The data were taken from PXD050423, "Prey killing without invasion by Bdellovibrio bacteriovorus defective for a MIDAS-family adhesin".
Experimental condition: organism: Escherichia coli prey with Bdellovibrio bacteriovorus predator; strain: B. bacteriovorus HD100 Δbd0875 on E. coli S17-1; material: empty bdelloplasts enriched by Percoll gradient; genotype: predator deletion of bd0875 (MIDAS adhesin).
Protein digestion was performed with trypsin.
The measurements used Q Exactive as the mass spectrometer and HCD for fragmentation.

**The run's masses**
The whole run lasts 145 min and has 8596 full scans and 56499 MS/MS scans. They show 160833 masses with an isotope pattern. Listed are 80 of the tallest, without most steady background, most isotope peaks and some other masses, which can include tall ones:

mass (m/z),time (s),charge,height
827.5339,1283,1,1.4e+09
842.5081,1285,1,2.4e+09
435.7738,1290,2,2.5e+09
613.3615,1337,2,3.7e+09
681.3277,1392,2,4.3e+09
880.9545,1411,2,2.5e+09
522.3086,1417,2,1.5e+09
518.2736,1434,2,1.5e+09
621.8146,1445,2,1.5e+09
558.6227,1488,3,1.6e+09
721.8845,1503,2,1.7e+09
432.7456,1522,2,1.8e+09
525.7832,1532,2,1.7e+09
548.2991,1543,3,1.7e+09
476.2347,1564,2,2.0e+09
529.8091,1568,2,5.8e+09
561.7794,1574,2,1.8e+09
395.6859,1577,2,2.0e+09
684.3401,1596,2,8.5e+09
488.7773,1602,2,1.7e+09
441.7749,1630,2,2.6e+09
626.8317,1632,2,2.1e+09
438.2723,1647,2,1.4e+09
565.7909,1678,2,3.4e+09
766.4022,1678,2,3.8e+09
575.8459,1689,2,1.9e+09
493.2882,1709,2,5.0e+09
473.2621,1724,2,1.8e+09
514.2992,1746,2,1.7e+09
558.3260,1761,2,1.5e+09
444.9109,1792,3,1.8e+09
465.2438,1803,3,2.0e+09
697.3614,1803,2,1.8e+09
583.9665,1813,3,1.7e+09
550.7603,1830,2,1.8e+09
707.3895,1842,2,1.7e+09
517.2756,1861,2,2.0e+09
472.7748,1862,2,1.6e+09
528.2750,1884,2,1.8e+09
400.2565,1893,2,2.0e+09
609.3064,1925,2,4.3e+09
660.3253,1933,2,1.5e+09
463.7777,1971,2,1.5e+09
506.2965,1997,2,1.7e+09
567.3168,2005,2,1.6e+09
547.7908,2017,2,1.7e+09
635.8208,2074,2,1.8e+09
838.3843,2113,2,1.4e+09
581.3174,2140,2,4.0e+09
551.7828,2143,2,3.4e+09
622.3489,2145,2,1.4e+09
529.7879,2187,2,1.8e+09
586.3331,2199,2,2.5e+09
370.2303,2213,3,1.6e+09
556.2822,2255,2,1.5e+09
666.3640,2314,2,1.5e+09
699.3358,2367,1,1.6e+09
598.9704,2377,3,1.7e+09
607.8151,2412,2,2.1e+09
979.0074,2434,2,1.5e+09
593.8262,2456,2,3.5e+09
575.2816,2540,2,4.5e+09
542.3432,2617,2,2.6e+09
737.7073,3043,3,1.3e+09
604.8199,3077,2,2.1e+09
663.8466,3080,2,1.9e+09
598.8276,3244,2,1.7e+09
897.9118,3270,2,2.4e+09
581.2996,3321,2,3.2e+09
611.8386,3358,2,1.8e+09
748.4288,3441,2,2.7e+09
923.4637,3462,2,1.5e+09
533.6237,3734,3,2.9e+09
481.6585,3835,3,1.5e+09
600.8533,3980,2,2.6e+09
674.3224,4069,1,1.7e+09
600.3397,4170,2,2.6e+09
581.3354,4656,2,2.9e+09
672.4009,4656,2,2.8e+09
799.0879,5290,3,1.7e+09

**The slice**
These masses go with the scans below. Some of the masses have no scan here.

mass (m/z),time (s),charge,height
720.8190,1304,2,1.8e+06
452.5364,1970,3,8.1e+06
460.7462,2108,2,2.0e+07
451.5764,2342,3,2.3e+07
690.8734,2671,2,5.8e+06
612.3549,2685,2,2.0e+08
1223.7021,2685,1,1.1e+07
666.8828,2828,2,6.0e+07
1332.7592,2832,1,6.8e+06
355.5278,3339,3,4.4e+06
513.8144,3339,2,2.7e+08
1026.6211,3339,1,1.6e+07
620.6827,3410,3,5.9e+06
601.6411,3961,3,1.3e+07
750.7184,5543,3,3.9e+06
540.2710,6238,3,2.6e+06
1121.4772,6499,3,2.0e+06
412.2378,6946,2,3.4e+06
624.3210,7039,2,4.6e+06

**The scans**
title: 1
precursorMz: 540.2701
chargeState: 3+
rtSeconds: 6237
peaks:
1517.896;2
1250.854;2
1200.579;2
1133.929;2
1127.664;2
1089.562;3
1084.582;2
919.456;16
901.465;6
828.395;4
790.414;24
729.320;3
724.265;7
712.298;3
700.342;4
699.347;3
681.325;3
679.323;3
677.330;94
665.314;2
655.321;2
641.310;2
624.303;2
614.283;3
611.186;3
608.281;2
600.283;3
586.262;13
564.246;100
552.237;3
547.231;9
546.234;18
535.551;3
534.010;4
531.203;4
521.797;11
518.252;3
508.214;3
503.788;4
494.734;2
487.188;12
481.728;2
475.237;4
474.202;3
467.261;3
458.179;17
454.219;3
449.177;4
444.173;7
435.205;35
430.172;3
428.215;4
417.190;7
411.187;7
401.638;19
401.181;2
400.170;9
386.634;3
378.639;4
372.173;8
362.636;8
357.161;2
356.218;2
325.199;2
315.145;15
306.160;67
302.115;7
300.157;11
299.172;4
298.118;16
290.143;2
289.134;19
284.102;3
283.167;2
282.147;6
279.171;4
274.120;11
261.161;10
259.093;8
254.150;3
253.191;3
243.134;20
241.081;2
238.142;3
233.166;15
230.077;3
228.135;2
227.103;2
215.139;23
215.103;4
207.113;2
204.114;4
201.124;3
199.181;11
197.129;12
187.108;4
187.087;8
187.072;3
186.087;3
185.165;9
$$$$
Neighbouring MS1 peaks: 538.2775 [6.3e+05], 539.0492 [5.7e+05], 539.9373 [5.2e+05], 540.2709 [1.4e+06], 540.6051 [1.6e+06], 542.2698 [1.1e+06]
Annotation: 306.160 y2 +MR, 435.205 y3 +E, 564.246 y4 +E, 677.330 y5 +I, 790.414 y6 +I, 919.456 y7 +E, 1089.562 y9 +GL, 215.103 b2 +VD, 401.181 b3 +W, 586.262 b5 +QG, 699.347 b6 +L, 828.395 b7 +E, 289.134 y2-NH3, 417.190 y3-H2O, 546.234 y4-H2O, 187.108 a2, 186.087 QG internal, 215.139 LE-CO internal, 241.081 EE-H2O internal, 243.134 LE internal, 259.093 EE internal, 274.120 DW-CO internal, 282.147 GLE-H2O internal, 299.172 QGL internal, 300.157 GLE internal, 302.115 DW internal, 315.145 WQ internal, 356.218 LEI internal, 428.215 QGLE internal, 430.172 DWQ internal
Best hit: VDWQGLEIIEEMR isolated at M+1
Est. probability: 0.99

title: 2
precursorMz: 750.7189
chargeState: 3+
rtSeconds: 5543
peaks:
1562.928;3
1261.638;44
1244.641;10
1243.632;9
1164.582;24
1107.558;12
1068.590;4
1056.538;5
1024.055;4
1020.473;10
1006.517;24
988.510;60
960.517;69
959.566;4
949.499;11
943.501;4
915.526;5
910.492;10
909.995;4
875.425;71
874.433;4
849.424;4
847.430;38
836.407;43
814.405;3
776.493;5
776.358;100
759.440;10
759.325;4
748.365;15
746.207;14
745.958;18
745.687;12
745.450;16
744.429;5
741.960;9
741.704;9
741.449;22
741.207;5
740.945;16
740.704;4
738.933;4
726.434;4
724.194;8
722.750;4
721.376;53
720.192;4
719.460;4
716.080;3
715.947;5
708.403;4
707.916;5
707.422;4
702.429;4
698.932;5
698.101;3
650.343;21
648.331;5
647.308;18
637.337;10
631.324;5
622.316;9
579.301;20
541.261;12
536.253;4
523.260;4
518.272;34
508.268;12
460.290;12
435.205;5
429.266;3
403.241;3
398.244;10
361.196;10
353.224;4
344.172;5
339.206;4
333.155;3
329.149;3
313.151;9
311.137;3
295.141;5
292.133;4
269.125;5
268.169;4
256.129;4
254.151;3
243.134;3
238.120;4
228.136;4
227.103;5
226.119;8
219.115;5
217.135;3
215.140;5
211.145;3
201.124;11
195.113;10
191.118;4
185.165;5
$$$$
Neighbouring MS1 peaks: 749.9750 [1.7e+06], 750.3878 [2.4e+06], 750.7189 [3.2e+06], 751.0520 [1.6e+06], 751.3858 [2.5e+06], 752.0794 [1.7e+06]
Annotation: 361.196 y2 +WR, 508.268 y3 +F, 579.301 y4 +A, 650.343 y5 +A, 721.376 y6 +A, 836.407 y7 +D, 949.499 y8 +L, 1006.517 y9 +G, 1107.558 y10 +T, 1164.582 y11 +G, 1261.638 y12 +P, 631.324 y12^2+, 403.241 b3 +RFV, 518.272 b4 +D, 647.308 b5 +E, 776.358 b6 +E, 875.425 b7 +V, 988.510 b8 +L, 1243.632 b11 +PGT, 622.316 b11^2+, 344.172 y2-NH3, 759.325 b6-NH3, 748.365 a6, 847.430 a7, 960.517 a8, 191.118 AF-CO internal, 211.145 LP internal, 219.115 AF internal, 238.120 PGT-H2O internal, 256.129 PGT internal, 313.151 PGTG internal, 541.261 PGTGLD internal, 1244.641 b11 isotope
Best hit: RFVDEEVLPGTGLDAAAFWR isolated at M+1
Est. probability: 0.99

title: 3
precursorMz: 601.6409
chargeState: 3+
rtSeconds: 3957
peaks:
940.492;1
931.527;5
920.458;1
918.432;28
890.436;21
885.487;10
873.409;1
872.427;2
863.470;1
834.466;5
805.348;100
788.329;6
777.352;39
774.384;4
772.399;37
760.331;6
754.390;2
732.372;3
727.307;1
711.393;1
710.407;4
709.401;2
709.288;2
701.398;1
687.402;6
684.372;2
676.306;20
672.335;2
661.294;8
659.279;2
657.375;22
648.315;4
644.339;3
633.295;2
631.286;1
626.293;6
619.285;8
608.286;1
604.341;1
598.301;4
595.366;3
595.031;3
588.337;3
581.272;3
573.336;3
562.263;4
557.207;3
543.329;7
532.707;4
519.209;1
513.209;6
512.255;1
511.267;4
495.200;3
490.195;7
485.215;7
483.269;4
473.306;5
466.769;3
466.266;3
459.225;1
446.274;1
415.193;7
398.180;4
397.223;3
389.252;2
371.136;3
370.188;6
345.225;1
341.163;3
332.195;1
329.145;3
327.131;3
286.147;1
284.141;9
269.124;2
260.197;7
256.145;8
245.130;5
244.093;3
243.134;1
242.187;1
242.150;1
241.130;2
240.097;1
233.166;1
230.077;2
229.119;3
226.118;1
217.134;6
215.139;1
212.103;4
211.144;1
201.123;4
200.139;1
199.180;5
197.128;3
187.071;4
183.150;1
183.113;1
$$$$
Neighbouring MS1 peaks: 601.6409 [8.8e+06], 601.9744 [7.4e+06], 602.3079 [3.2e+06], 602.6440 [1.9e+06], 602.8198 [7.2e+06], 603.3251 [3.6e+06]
Annotation: 260.197 y2 +LK, 446.274 y3 +W, 543.329 y4 +P, 657.375 y6 +GG, 772.399 y7 +D, 885.487 y8 +I, 286.147 b2 +RE, 415.193 b3 +E, 562.263 b4 +F, 619.285 b5 +G, 676.306 b6 +G, 805.348 b7 +E, 918.432 b8 +L, 242.187 y2-H2O, 754.390 y7-H2O, 269.124 b2-NH3, 659.279 b6-NH3, 788.329 b7-NH3, 648.315 a6, 777.352 a7, 890.436 a8, 187.071 GE internal, 201.123 ID-CO internal, 212.103 GGP internal, 215.139 EL-CO internal, 229.119 ID internal, 230.077 DGG internal, 243.134 EL internal, 244.093 GGE internal, 256.145 PW-CO internal, 284.141 PW internal, 327.131 DGGP internal, 341.163 GPW internal, 397.223 PWL internal, 398.180 GGPW internal
Best hit: REEFGGELIDGGPWLK
Est. probability: 0.99

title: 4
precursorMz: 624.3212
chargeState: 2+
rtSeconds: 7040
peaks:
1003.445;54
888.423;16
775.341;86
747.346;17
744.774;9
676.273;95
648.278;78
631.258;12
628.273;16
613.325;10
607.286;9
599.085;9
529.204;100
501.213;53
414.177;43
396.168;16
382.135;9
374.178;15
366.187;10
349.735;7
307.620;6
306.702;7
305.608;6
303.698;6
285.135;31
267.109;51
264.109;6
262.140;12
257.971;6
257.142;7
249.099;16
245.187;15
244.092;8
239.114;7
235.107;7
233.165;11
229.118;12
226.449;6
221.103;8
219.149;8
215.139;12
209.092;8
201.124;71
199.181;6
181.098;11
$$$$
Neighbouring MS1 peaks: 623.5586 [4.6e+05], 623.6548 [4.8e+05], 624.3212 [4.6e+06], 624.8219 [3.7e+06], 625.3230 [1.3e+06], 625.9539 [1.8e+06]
Annotation: 245.187 y2 +IL, 529.204 b4, 676.273 b5 +F, 775.341 b6 +V, 888.423 b7 +L, 1003.445 b8 +D, 235.107 a2, 501.213 a4, 648.278 a5, 747.346 a6, 382.135 DEH internal, 396.168 EHF-H2O internal, 414.177 EHF internal
Best hit: FDEHFVLDIL
Est. probability: 0.99

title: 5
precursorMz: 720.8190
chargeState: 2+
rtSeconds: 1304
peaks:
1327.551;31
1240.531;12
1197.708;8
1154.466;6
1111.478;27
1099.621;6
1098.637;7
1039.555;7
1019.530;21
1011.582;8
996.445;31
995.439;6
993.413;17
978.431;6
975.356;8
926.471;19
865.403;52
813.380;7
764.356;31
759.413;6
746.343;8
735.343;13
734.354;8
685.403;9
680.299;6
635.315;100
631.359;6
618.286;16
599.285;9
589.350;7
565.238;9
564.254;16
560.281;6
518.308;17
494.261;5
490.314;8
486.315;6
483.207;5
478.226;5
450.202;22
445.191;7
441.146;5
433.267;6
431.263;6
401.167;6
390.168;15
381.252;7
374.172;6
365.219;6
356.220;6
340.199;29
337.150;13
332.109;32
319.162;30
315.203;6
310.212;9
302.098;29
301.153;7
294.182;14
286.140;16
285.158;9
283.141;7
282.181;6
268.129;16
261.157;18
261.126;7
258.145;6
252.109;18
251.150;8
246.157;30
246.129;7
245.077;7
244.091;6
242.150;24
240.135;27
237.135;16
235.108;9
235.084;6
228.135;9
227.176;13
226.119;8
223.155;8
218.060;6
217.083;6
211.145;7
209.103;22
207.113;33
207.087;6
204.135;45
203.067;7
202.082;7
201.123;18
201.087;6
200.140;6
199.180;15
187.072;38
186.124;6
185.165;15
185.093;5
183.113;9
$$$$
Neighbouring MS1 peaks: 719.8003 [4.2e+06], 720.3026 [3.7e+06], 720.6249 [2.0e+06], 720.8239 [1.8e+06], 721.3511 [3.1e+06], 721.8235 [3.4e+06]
Annotation: 246.157 y2 +AR, 635.315 y5 +PYE, 764.356 y6 +E, 865.403 y7 +T, 996.445 y8 +M, 1111.478 y9 +D, 1240.531 y10 +E, 1327.551 y11 +S, 201.123 b2 +IS, 445.191 b4 +ED, 618.286 y5-NH3, 746.343 y6-H2O, 374.172 y6-NH3^2+, 978.431 y8-H2O, 183.113 b2-H2O, 332.109 SED internal, 390.168 EPY internal
Best hit: ISEDMTEPYEAR
Est. probability: 0.99

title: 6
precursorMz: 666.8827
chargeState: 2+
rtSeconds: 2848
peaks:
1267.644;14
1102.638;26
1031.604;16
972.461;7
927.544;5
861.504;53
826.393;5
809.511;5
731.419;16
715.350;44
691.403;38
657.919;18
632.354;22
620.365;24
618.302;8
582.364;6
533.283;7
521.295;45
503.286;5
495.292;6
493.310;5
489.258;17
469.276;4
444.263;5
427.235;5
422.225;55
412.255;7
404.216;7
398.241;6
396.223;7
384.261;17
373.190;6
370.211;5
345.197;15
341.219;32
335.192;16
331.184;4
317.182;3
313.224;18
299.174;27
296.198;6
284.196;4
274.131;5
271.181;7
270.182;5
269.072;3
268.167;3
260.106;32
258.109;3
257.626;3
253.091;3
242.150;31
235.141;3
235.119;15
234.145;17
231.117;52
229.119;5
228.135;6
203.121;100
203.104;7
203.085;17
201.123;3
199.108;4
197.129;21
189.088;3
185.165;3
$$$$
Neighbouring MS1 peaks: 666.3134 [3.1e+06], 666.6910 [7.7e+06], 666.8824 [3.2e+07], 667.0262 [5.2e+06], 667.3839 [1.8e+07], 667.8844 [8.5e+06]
Annotation: 234.145 y2 +SK, 335.192 y3 +T, 422.225 y4 +S, 521.295 y5 +V, 620.365 y6 +V, 691.403 y7 +A, 861.504 y9 +GI, 1031.604 y11 +GL, 1102.638 y12 +A, 231.117 b2 +VM, 317.182 y3-H2O, 404.216 y4-H2O, 503.286 y5-H2O, 203.121 a2, 189.088 ST internal, 203.085 MA internal, 228.135 GLG internal, 242.150 AGL internal, 260.106 MAG internal, 270.182 AVV internal, 284.196 LGI internal, 299.174 AGLG internal, 341.219 GLGI internal, 373.190 MAGL internal
Best hit: VMAGLGIAVVSTSK
Est. probability: 0.99

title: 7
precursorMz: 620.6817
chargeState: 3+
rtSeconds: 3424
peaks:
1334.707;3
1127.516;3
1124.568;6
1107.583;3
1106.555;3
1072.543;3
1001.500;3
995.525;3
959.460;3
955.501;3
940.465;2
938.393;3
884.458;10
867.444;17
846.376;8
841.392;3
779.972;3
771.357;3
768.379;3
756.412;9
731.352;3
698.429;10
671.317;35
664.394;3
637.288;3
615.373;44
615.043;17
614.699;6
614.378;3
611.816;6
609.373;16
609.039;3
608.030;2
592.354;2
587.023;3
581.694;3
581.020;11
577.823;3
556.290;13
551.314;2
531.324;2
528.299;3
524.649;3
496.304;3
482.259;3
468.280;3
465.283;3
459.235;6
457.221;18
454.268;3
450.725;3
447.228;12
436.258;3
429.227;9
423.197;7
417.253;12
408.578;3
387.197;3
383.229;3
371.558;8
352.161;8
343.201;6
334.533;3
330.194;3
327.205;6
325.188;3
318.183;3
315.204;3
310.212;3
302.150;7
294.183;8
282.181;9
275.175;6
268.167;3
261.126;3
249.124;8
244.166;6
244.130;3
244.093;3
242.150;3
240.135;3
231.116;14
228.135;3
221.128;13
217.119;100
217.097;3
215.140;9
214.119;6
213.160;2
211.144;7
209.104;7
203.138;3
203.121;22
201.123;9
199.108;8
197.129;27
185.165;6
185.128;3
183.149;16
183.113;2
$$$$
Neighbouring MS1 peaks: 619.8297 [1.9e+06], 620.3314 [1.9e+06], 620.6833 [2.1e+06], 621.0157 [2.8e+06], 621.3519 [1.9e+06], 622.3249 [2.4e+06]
Annotation: 217.119 y2 +PT, 249.124 b2 +TF, 457.221 b4 +AH, 556.290 b5 +V, 671.317 b6 +D, 768.379 b7 +P, 867.444 b8 +V, 995.525 b9 +K, 1124.568 b10 +E, 1334.707 b12 +PI, 199.108 y2-H2O, 231.116 b2-H2O, 302.150 b3-H2O, 1106.555 b10-H2O, 221.128 a2, 429.227 a4, 310.212 IPV internal, 352.161 HVD internal, 423.197 AHVD internal, 454.268 PVKE internal, 468.280 KEPI internal
Best hit: TFAHVDPVKEPIPVIPT
Est. probability: 0.99

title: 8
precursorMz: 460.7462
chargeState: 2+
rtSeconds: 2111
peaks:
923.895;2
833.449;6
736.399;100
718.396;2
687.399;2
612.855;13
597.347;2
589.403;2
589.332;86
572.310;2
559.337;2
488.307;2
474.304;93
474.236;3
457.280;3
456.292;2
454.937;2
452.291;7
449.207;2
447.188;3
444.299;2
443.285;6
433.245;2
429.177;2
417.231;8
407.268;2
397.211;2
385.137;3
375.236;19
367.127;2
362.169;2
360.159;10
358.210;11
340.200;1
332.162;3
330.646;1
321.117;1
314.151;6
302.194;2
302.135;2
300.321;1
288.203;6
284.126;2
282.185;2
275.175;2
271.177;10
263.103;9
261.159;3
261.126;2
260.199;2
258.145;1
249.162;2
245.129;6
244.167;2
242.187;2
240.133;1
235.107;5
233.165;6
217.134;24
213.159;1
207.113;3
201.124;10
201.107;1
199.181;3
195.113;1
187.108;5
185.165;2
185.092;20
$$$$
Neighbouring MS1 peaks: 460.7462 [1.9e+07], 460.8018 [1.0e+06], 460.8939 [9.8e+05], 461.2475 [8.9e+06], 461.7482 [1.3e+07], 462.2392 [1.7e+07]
Annotation: 288.203 y2 +IR, 375.236 y3 +S, 474.304 y4 +V, 589.332 y5 +D, 736.399 y6 +F, 833.449 y7 +P, 417.231 y7^2+, 185.092 b2 +SP, 332.162 b3 +F, 447.188 b4 +D, 271.177 y2-NH3, 358.210 y3-NH3, 456.292 y4-H2O, 457.280 y4-NH3, 572.310 y5-NH3, 718.396 y6-H2O, 314.151 b3-H2O, 429.177 b4-H2O, 187.108 VS internal, 201.124 SI internal, 217.134 PF-CO internal, 235.107 FD-CO internal, 245.129 PF internal, 263.103 FD internal, 284.126 DVS-H2O internal, 302.135 DVS internal, 360.159 PFD internal, 362.169 FDV internal, 449.207 FDVS internal
Best hit: SPFDVSIR
Est. probability: 0.99

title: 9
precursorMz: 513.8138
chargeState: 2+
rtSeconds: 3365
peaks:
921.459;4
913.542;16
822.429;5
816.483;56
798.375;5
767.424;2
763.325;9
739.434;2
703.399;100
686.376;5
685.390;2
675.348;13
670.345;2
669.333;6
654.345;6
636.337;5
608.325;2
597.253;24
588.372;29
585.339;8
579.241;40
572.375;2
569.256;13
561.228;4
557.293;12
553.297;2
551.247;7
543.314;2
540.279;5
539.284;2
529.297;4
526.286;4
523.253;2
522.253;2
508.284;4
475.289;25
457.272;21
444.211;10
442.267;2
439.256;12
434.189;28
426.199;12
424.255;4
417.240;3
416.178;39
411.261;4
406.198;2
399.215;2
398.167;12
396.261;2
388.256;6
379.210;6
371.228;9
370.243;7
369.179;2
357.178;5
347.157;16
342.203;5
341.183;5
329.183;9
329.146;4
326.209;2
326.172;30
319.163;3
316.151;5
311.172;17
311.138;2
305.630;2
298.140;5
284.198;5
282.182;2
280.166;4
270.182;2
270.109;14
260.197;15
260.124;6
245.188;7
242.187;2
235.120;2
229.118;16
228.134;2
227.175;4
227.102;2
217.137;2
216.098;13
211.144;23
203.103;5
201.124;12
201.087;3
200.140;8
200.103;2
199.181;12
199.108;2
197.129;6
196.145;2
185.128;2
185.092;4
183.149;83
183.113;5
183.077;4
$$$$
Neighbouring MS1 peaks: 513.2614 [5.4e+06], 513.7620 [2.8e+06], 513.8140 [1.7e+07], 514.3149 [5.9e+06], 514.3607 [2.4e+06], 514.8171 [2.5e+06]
Annotation: 260.197 y2 +LK, 388.256 y3 +Q, 475.289 y4 +S, 588.372 y5 +L, 703.399 y6 +D, 816.483 y7 +I, 913.542 y8 +P, 457.272 y8^2+, 211.144 b2 +LP, 439.256 b4 +ID, 767.424 b7 +LSQ, 242.187 y2-H2O, 370.243 y3-H2O, 371.228 y3-NH3, 685.390 y6-H2O, 686.376 y6-NH3, 183.149 a2, 411.261 a4, 739.434 a7, 183.113 LS-H2O internal, 201.124 LS internal, 216.098 SQ internal, 229.118 ID internal, 298.140 DLS-H2O internal, 311.172 LSQ-H2O internal, 316.151 DLS internal, 326.172 PID internal, 329.183 LSQ internal, 342.203 IDL internal, 442.267 LSQL internal, 444.211 DLSQ internal, 526.286 PIDLS internal, 654.345 PIDLSQ internal
Best hit: LPIDLSQLK
Est. probability: 0.99

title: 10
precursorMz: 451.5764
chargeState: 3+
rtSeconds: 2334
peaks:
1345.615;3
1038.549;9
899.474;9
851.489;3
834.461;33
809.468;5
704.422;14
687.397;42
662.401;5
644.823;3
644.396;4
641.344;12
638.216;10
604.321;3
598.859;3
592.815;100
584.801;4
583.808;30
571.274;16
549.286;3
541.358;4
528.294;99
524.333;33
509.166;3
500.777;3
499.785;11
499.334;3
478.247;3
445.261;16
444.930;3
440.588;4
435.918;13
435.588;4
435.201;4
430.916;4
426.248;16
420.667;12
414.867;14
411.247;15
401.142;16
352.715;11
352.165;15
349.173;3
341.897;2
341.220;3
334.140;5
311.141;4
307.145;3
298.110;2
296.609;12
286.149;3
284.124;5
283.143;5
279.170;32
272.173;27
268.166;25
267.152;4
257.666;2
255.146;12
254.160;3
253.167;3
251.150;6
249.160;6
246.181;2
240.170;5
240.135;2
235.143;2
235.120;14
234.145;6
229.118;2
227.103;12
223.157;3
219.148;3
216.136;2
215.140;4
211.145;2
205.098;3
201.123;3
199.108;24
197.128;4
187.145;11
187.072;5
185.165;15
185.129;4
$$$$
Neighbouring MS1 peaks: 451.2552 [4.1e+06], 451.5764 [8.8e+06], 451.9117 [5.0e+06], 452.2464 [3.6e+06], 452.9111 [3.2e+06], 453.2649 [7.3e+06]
Annotation: 272.173 y2 +PR, 541.358 y4 +LR, 704.422 y5 +Y, 352.715 y5^2+, 851.489 y6 +F, 426.248 y6^2+, 499.785 y7^2+ +F, 528.294 y8^2+ +G, 592.815 y9^2+ +E, 641.344 y10^2+ +P, 254.160 y2-H2O, 255.146 y2-NH3, 411.247 y3-NH3, 524.333 y4-NH3, 687.397 y5-NH3, 834.461 y6-NH3, 1038.549 y8-NH3, 583.808 y9-H2O^2+, 187.072 EG internal, 199.108 PE-CO internal, 205.098 GF internal, 227.103 PE internal, 283.143 FY-CO internal, 284.124 PEG internal, 311.141 FY internal, 334.140 EGF internal, 352.165 GFF internal
Best hit: APEGFFYLRPR
Est. probability: 0.99

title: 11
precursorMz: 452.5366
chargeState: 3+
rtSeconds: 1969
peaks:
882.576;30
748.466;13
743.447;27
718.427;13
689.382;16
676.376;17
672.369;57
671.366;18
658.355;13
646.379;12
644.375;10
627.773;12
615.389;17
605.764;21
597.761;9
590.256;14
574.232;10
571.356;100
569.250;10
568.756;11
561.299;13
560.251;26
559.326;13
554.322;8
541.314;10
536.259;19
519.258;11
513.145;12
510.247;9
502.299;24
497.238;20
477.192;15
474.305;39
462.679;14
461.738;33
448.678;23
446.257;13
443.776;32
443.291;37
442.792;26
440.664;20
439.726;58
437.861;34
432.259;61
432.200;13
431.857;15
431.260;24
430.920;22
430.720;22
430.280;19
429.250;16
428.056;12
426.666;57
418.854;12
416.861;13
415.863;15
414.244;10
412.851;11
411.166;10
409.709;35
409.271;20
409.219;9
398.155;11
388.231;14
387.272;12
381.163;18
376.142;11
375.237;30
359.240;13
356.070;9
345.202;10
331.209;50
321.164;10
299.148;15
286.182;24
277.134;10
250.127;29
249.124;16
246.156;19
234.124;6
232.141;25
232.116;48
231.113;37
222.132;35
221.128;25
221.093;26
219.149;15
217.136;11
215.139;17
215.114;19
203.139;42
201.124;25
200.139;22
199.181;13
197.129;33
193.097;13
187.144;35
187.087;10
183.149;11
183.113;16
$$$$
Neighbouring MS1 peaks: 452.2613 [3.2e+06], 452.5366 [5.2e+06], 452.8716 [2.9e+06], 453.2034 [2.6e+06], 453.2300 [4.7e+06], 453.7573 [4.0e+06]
Annotation: 232.141 y2 +GR, 331.209 y3 +V, 432.259 y4 +T, 561.299 y5 +E, 658.355 y6 +P, 519.258 y9^2+ +D[Cation:Ca]LL, 627.773 y11^2+ +GC[Carbamidomethyl], 418.854 y11^3+, 215.114 y2-NH3, 414.244 y4-H2O, 321.164 y6-NH3^2+, 510.247 y9-H2O^2+, 590.256 y10-H2O^2+
Best hit: TGC[Carbamidomethyl]DLLPETVGR with a calcium ion in place of two protons (+37.947 Da) (unlocalised)
Est. probability: 0.40

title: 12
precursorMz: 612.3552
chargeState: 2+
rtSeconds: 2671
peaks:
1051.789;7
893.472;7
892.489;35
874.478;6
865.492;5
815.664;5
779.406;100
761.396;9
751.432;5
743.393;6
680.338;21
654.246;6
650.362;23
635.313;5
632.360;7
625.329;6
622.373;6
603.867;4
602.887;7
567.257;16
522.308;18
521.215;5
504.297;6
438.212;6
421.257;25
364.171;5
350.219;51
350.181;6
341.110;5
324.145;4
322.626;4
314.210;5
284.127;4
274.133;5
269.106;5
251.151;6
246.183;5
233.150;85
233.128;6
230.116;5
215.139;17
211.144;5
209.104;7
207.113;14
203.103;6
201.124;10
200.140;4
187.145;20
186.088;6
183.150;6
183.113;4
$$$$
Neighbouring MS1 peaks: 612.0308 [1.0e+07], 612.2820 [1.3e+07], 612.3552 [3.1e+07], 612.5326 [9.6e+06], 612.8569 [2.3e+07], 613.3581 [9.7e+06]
Annotation: 233.150 y2 +TL, 350.219 b3 +VLH, 421.257 b4 +A, 522.308 b5 +T, 650.362 b6 +Q, 779.406 b7 +E, 892.489 b8 +L, 215.139 y2-H2O, 314.210 y3-H2O, 504.297 b5-H2O, 761.396 b7-H2O, 183.113 VT-H2O internal, 201.124 VT internal, 209.104 HA internal, 230.116 TQ internal, 251.151 LH internal, 438.212 HATQ internal
Best hit: VLHATQELVTL
Est. probability: 0.99

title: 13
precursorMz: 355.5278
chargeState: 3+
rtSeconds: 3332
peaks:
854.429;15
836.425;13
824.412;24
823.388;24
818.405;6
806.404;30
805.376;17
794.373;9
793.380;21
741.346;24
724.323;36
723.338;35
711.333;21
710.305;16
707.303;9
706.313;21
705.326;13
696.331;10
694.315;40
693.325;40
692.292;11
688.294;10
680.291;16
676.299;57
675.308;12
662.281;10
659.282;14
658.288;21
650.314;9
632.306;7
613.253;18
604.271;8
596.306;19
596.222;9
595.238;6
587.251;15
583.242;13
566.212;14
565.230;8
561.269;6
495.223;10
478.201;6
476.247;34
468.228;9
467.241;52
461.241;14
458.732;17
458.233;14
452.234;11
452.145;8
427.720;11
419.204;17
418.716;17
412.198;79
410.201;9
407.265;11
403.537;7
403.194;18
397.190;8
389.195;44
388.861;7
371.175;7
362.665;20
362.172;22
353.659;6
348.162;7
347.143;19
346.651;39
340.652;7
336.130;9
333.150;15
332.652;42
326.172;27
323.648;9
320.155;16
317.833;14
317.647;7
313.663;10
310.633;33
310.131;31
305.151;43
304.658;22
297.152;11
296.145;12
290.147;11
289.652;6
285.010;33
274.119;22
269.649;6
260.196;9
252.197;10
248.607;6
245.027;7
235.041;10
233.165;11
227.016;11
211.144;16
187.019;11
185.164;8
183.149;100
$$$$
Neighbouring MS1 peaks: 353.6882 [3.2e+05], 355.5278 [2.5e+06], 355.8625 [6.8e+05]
Compared with scan 9, this peptide measures about 37.95 Da heavier. Shared peaks include that scan's b2 and y2. Shifted by that mass, divided by the ion's charge: that scan's b7 to 805.376, y6 to 741.346, y7 to 854.429, y8^2+ to 476.247.
Annotation: 260.196 y2 +LK, 741.346 y6, 371.175 y6^2+, 854.429 y7 +I, 427.720 y7^2+, 476.247 y8^2+ +P, 317.833 y8^3+, 211.144 b2 +LP, 805.376 b7, 723.338 y6-H2O, 724.323 y6-NH3, 362.172 y6-H2O^2+, 362.665 y6-NH3^2+, 836.425 y7-H2O, 418.716 y7-H2O^2+, 419.204 y7-NH3^2+, 467.241 y8-H2O^2+, 183.149 a2, 692.292 PID[Cation:Ca]LSQ internal
Best hit: LPIDLSQLK with a calcium ion in place of two protons (+37.947 Da); the site is not settled
Est. probability: 0.80

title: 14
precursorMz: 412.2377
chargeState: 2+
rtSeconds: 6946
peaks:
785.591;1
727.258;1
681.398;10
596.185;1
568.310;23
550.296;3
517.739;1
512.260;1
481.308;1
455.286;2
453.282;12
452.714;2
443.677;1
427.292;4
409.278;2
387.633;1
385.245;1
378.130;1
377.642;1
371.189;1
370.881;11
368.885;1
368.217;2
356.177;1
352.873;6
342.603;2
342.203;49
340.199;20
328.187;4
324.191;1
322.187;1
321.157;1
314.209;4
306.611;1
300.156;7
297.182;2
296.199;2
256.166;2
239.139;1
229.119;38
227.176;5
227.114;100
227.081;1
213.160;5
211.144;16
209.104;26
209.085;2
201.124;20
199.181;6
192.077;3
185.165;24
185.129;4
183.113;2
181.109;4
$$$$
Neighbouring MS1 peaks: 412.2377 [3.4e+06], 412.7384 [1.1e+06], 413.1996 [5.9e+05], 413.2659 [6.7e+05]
Annotation: 227.114 y2 +HA, 340.199 y3 +L, 568.310 y5 +LD, 185.129 b2 +LA, 256.166 b3 +A, 209.104 y2-H2O, 322.187 y3-H2O, 550.296 y5-H2O, 300.156 ALD internal, 342.203 LDL internal
Best hit: LAALDLHA
Est. probability: 0.80

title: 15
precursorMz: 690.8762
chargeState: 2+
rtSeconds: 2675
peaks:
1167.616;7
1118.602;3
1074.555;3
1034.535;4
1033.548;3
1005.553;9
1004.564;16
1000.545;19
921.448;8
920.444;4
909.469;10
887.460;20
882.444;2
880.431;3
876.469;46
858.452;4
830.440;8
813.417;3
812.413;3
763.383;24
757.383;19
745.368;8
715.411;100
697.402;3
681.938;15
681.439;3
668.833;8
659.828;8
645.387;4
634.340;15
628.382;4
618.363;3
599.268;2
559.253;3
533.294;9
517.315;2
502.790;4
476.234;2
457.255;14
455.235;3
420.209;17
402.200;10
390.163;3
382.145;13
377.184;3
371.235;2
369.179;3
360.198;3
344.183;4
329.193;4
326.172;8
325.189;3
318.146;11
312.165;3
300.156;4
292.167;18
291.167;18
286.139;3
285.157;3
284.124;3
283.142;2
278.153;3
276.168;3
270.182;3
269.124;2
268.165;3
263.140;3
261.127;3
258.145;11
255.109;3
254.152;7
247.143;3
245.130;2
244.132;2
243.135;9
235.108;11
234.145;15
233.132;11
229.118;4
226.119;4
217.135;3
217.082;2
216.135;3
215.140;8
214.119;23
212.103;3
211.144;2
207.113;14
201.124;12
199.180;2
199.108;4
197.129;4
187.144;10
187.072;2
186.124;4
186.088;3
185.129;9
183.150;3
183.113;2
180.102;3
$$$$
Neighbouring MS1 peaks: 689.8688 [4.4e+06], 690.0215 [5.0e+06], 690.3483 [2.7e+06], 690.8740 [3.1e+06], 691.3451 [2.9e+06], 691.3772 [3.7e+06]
Annotation: 234.145 y2 +SK, 291.167 y3 +G, 420.209 y4 +E, 533.294 y5 +I, 634.340 y6 +T, 763.383 y7 +E, 876.469 y8 +L, 1004.564 y9 +K, 502.790 y9^2+, 214.119 b2 +[Carbamyl]-GI, 377.184 b3 +Y, 618.363 b5 +KL, 216.135 y2-H2O, 402.200 y4-H2O, 745.368 y7-H2O, 858.452 y8-H2O, 830.440 b7-H2O, 186.124 a2, 300.156 IEG internal, 326.172 LET-H2O internal, 344.183 LET internal
Best hit: [Carbamyl]-GIYKLETIEGSK
Est. probability: 0.90

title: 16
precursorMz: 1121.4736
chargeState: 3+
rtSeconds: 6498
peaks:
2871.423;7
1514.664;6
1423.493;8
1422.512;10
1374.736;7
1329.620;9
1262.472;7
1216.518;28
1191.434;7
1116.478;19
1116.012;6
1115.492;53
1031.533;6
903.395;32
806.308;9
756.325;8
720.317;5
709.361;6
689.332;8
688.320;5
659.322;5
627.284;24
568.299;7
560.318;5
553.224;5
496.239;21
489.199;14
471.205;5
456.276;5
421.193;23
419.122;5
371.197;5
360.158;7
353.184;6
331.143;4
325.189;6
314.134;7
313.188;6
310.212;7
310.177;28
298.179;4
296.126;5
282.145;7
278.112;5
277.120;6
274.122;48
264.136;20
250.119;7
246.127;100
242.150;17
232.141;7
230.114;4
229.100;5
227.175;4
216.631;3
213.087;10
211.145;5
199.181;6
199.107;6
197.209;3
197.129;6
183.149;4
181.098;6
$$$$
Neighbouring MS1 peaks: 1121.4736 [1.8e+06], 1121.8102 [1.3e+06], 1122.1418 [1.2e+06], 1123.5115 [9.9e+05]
Annotation: 310.177 y2 +YK, 496.239 y4 +GE, 627.284 y5 +M, 756.325 y6 +E, 903.395 y7 +F, 1115.492 y9 +PD, 1216.518 y10 +T, 1329.620 y11 +L, 274.122 b2 +C[Carbamidomethyl]I, 421.193 b3 +F, 1191.434 b9, 1262.472 b10 +A, 1422.512 b11 +C[Carbamidomethyl], 246.127 a2, 181.098 PT-H2O internal, 199.107 PT internal, 213.087 PD internal, 242.150 IQ internal, 277.120 FE internal, 296.126 TPD-H2O internal, 313.188 AIQ internal, 314.134 TPD internal, 331.143 C[Carbamidomethyl]GL internal, 360.158 PDF internal, 371.197 PTTA internal, 489.199 PDFE internal
Best hit: C[Carbamidomethyl]IFC[Carbamidomethyl]GLC[Carbamidomethyl]EEAC[Carbamidomethyl]PTTAIQLTPDFEMGEYK with a sodium ion in place of a proton (+21.982 Da); the site is not settled
Est. probability: 0.40

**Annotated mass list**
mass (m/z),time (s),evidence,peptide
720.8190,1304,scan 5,ISEDMTEPYEAR
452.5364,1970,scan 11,"TGC[Carbamidomethyl]DLLPETVGR and a calcium ion in place of two protons (+37.947 Da), position not fixed by the fragments (only a guess)"
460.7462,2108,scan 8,SPFDVSIR
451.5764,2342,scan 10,APEGFFYLRPR
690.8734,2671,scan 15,[Carbamyl]-GIYKLETIEGSK
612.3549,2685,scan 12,VLHATQELVTL
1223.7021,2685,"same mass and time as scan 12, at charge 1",VLHATQELVTL
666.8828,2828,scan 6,VMAGLGIAVVSTSK
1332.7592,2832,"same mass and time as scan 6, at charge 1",VMAGLGIAVVSTSK
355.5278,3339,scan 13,"LPIDLSQLK and a calcium ion in place of two protons (+37.947 Da), position not fixed by the fragments (uncertain)"
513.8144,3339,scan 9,LPIDLSQLK
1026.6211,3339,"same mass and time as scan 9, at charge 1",LPIDLSQLK
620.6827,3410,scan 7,TFAHVDPVKEPIPVIPT
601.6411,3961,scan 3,REEFGGELIDGGPWLK
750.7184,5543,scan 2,RFVDEEVLPGTGLDAAAFWR isolated at M+1
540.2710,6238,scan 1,VDWQGLEIIEEMR isolated at M+1
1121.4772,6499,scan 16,C[Carbamidomethyl]IFC[Carbamidomethyl]GLC[Carbamidomethyl]EEAC[Carbamidomethyl]PTTAIQLTPDFEMGEYK with a sodium ion in place of a proton (+21.982 Da) (unlocalised) (only a guess)
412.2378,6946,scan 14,LAALDLHA (uncertain)
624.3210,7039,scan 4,FDEHFVLDIL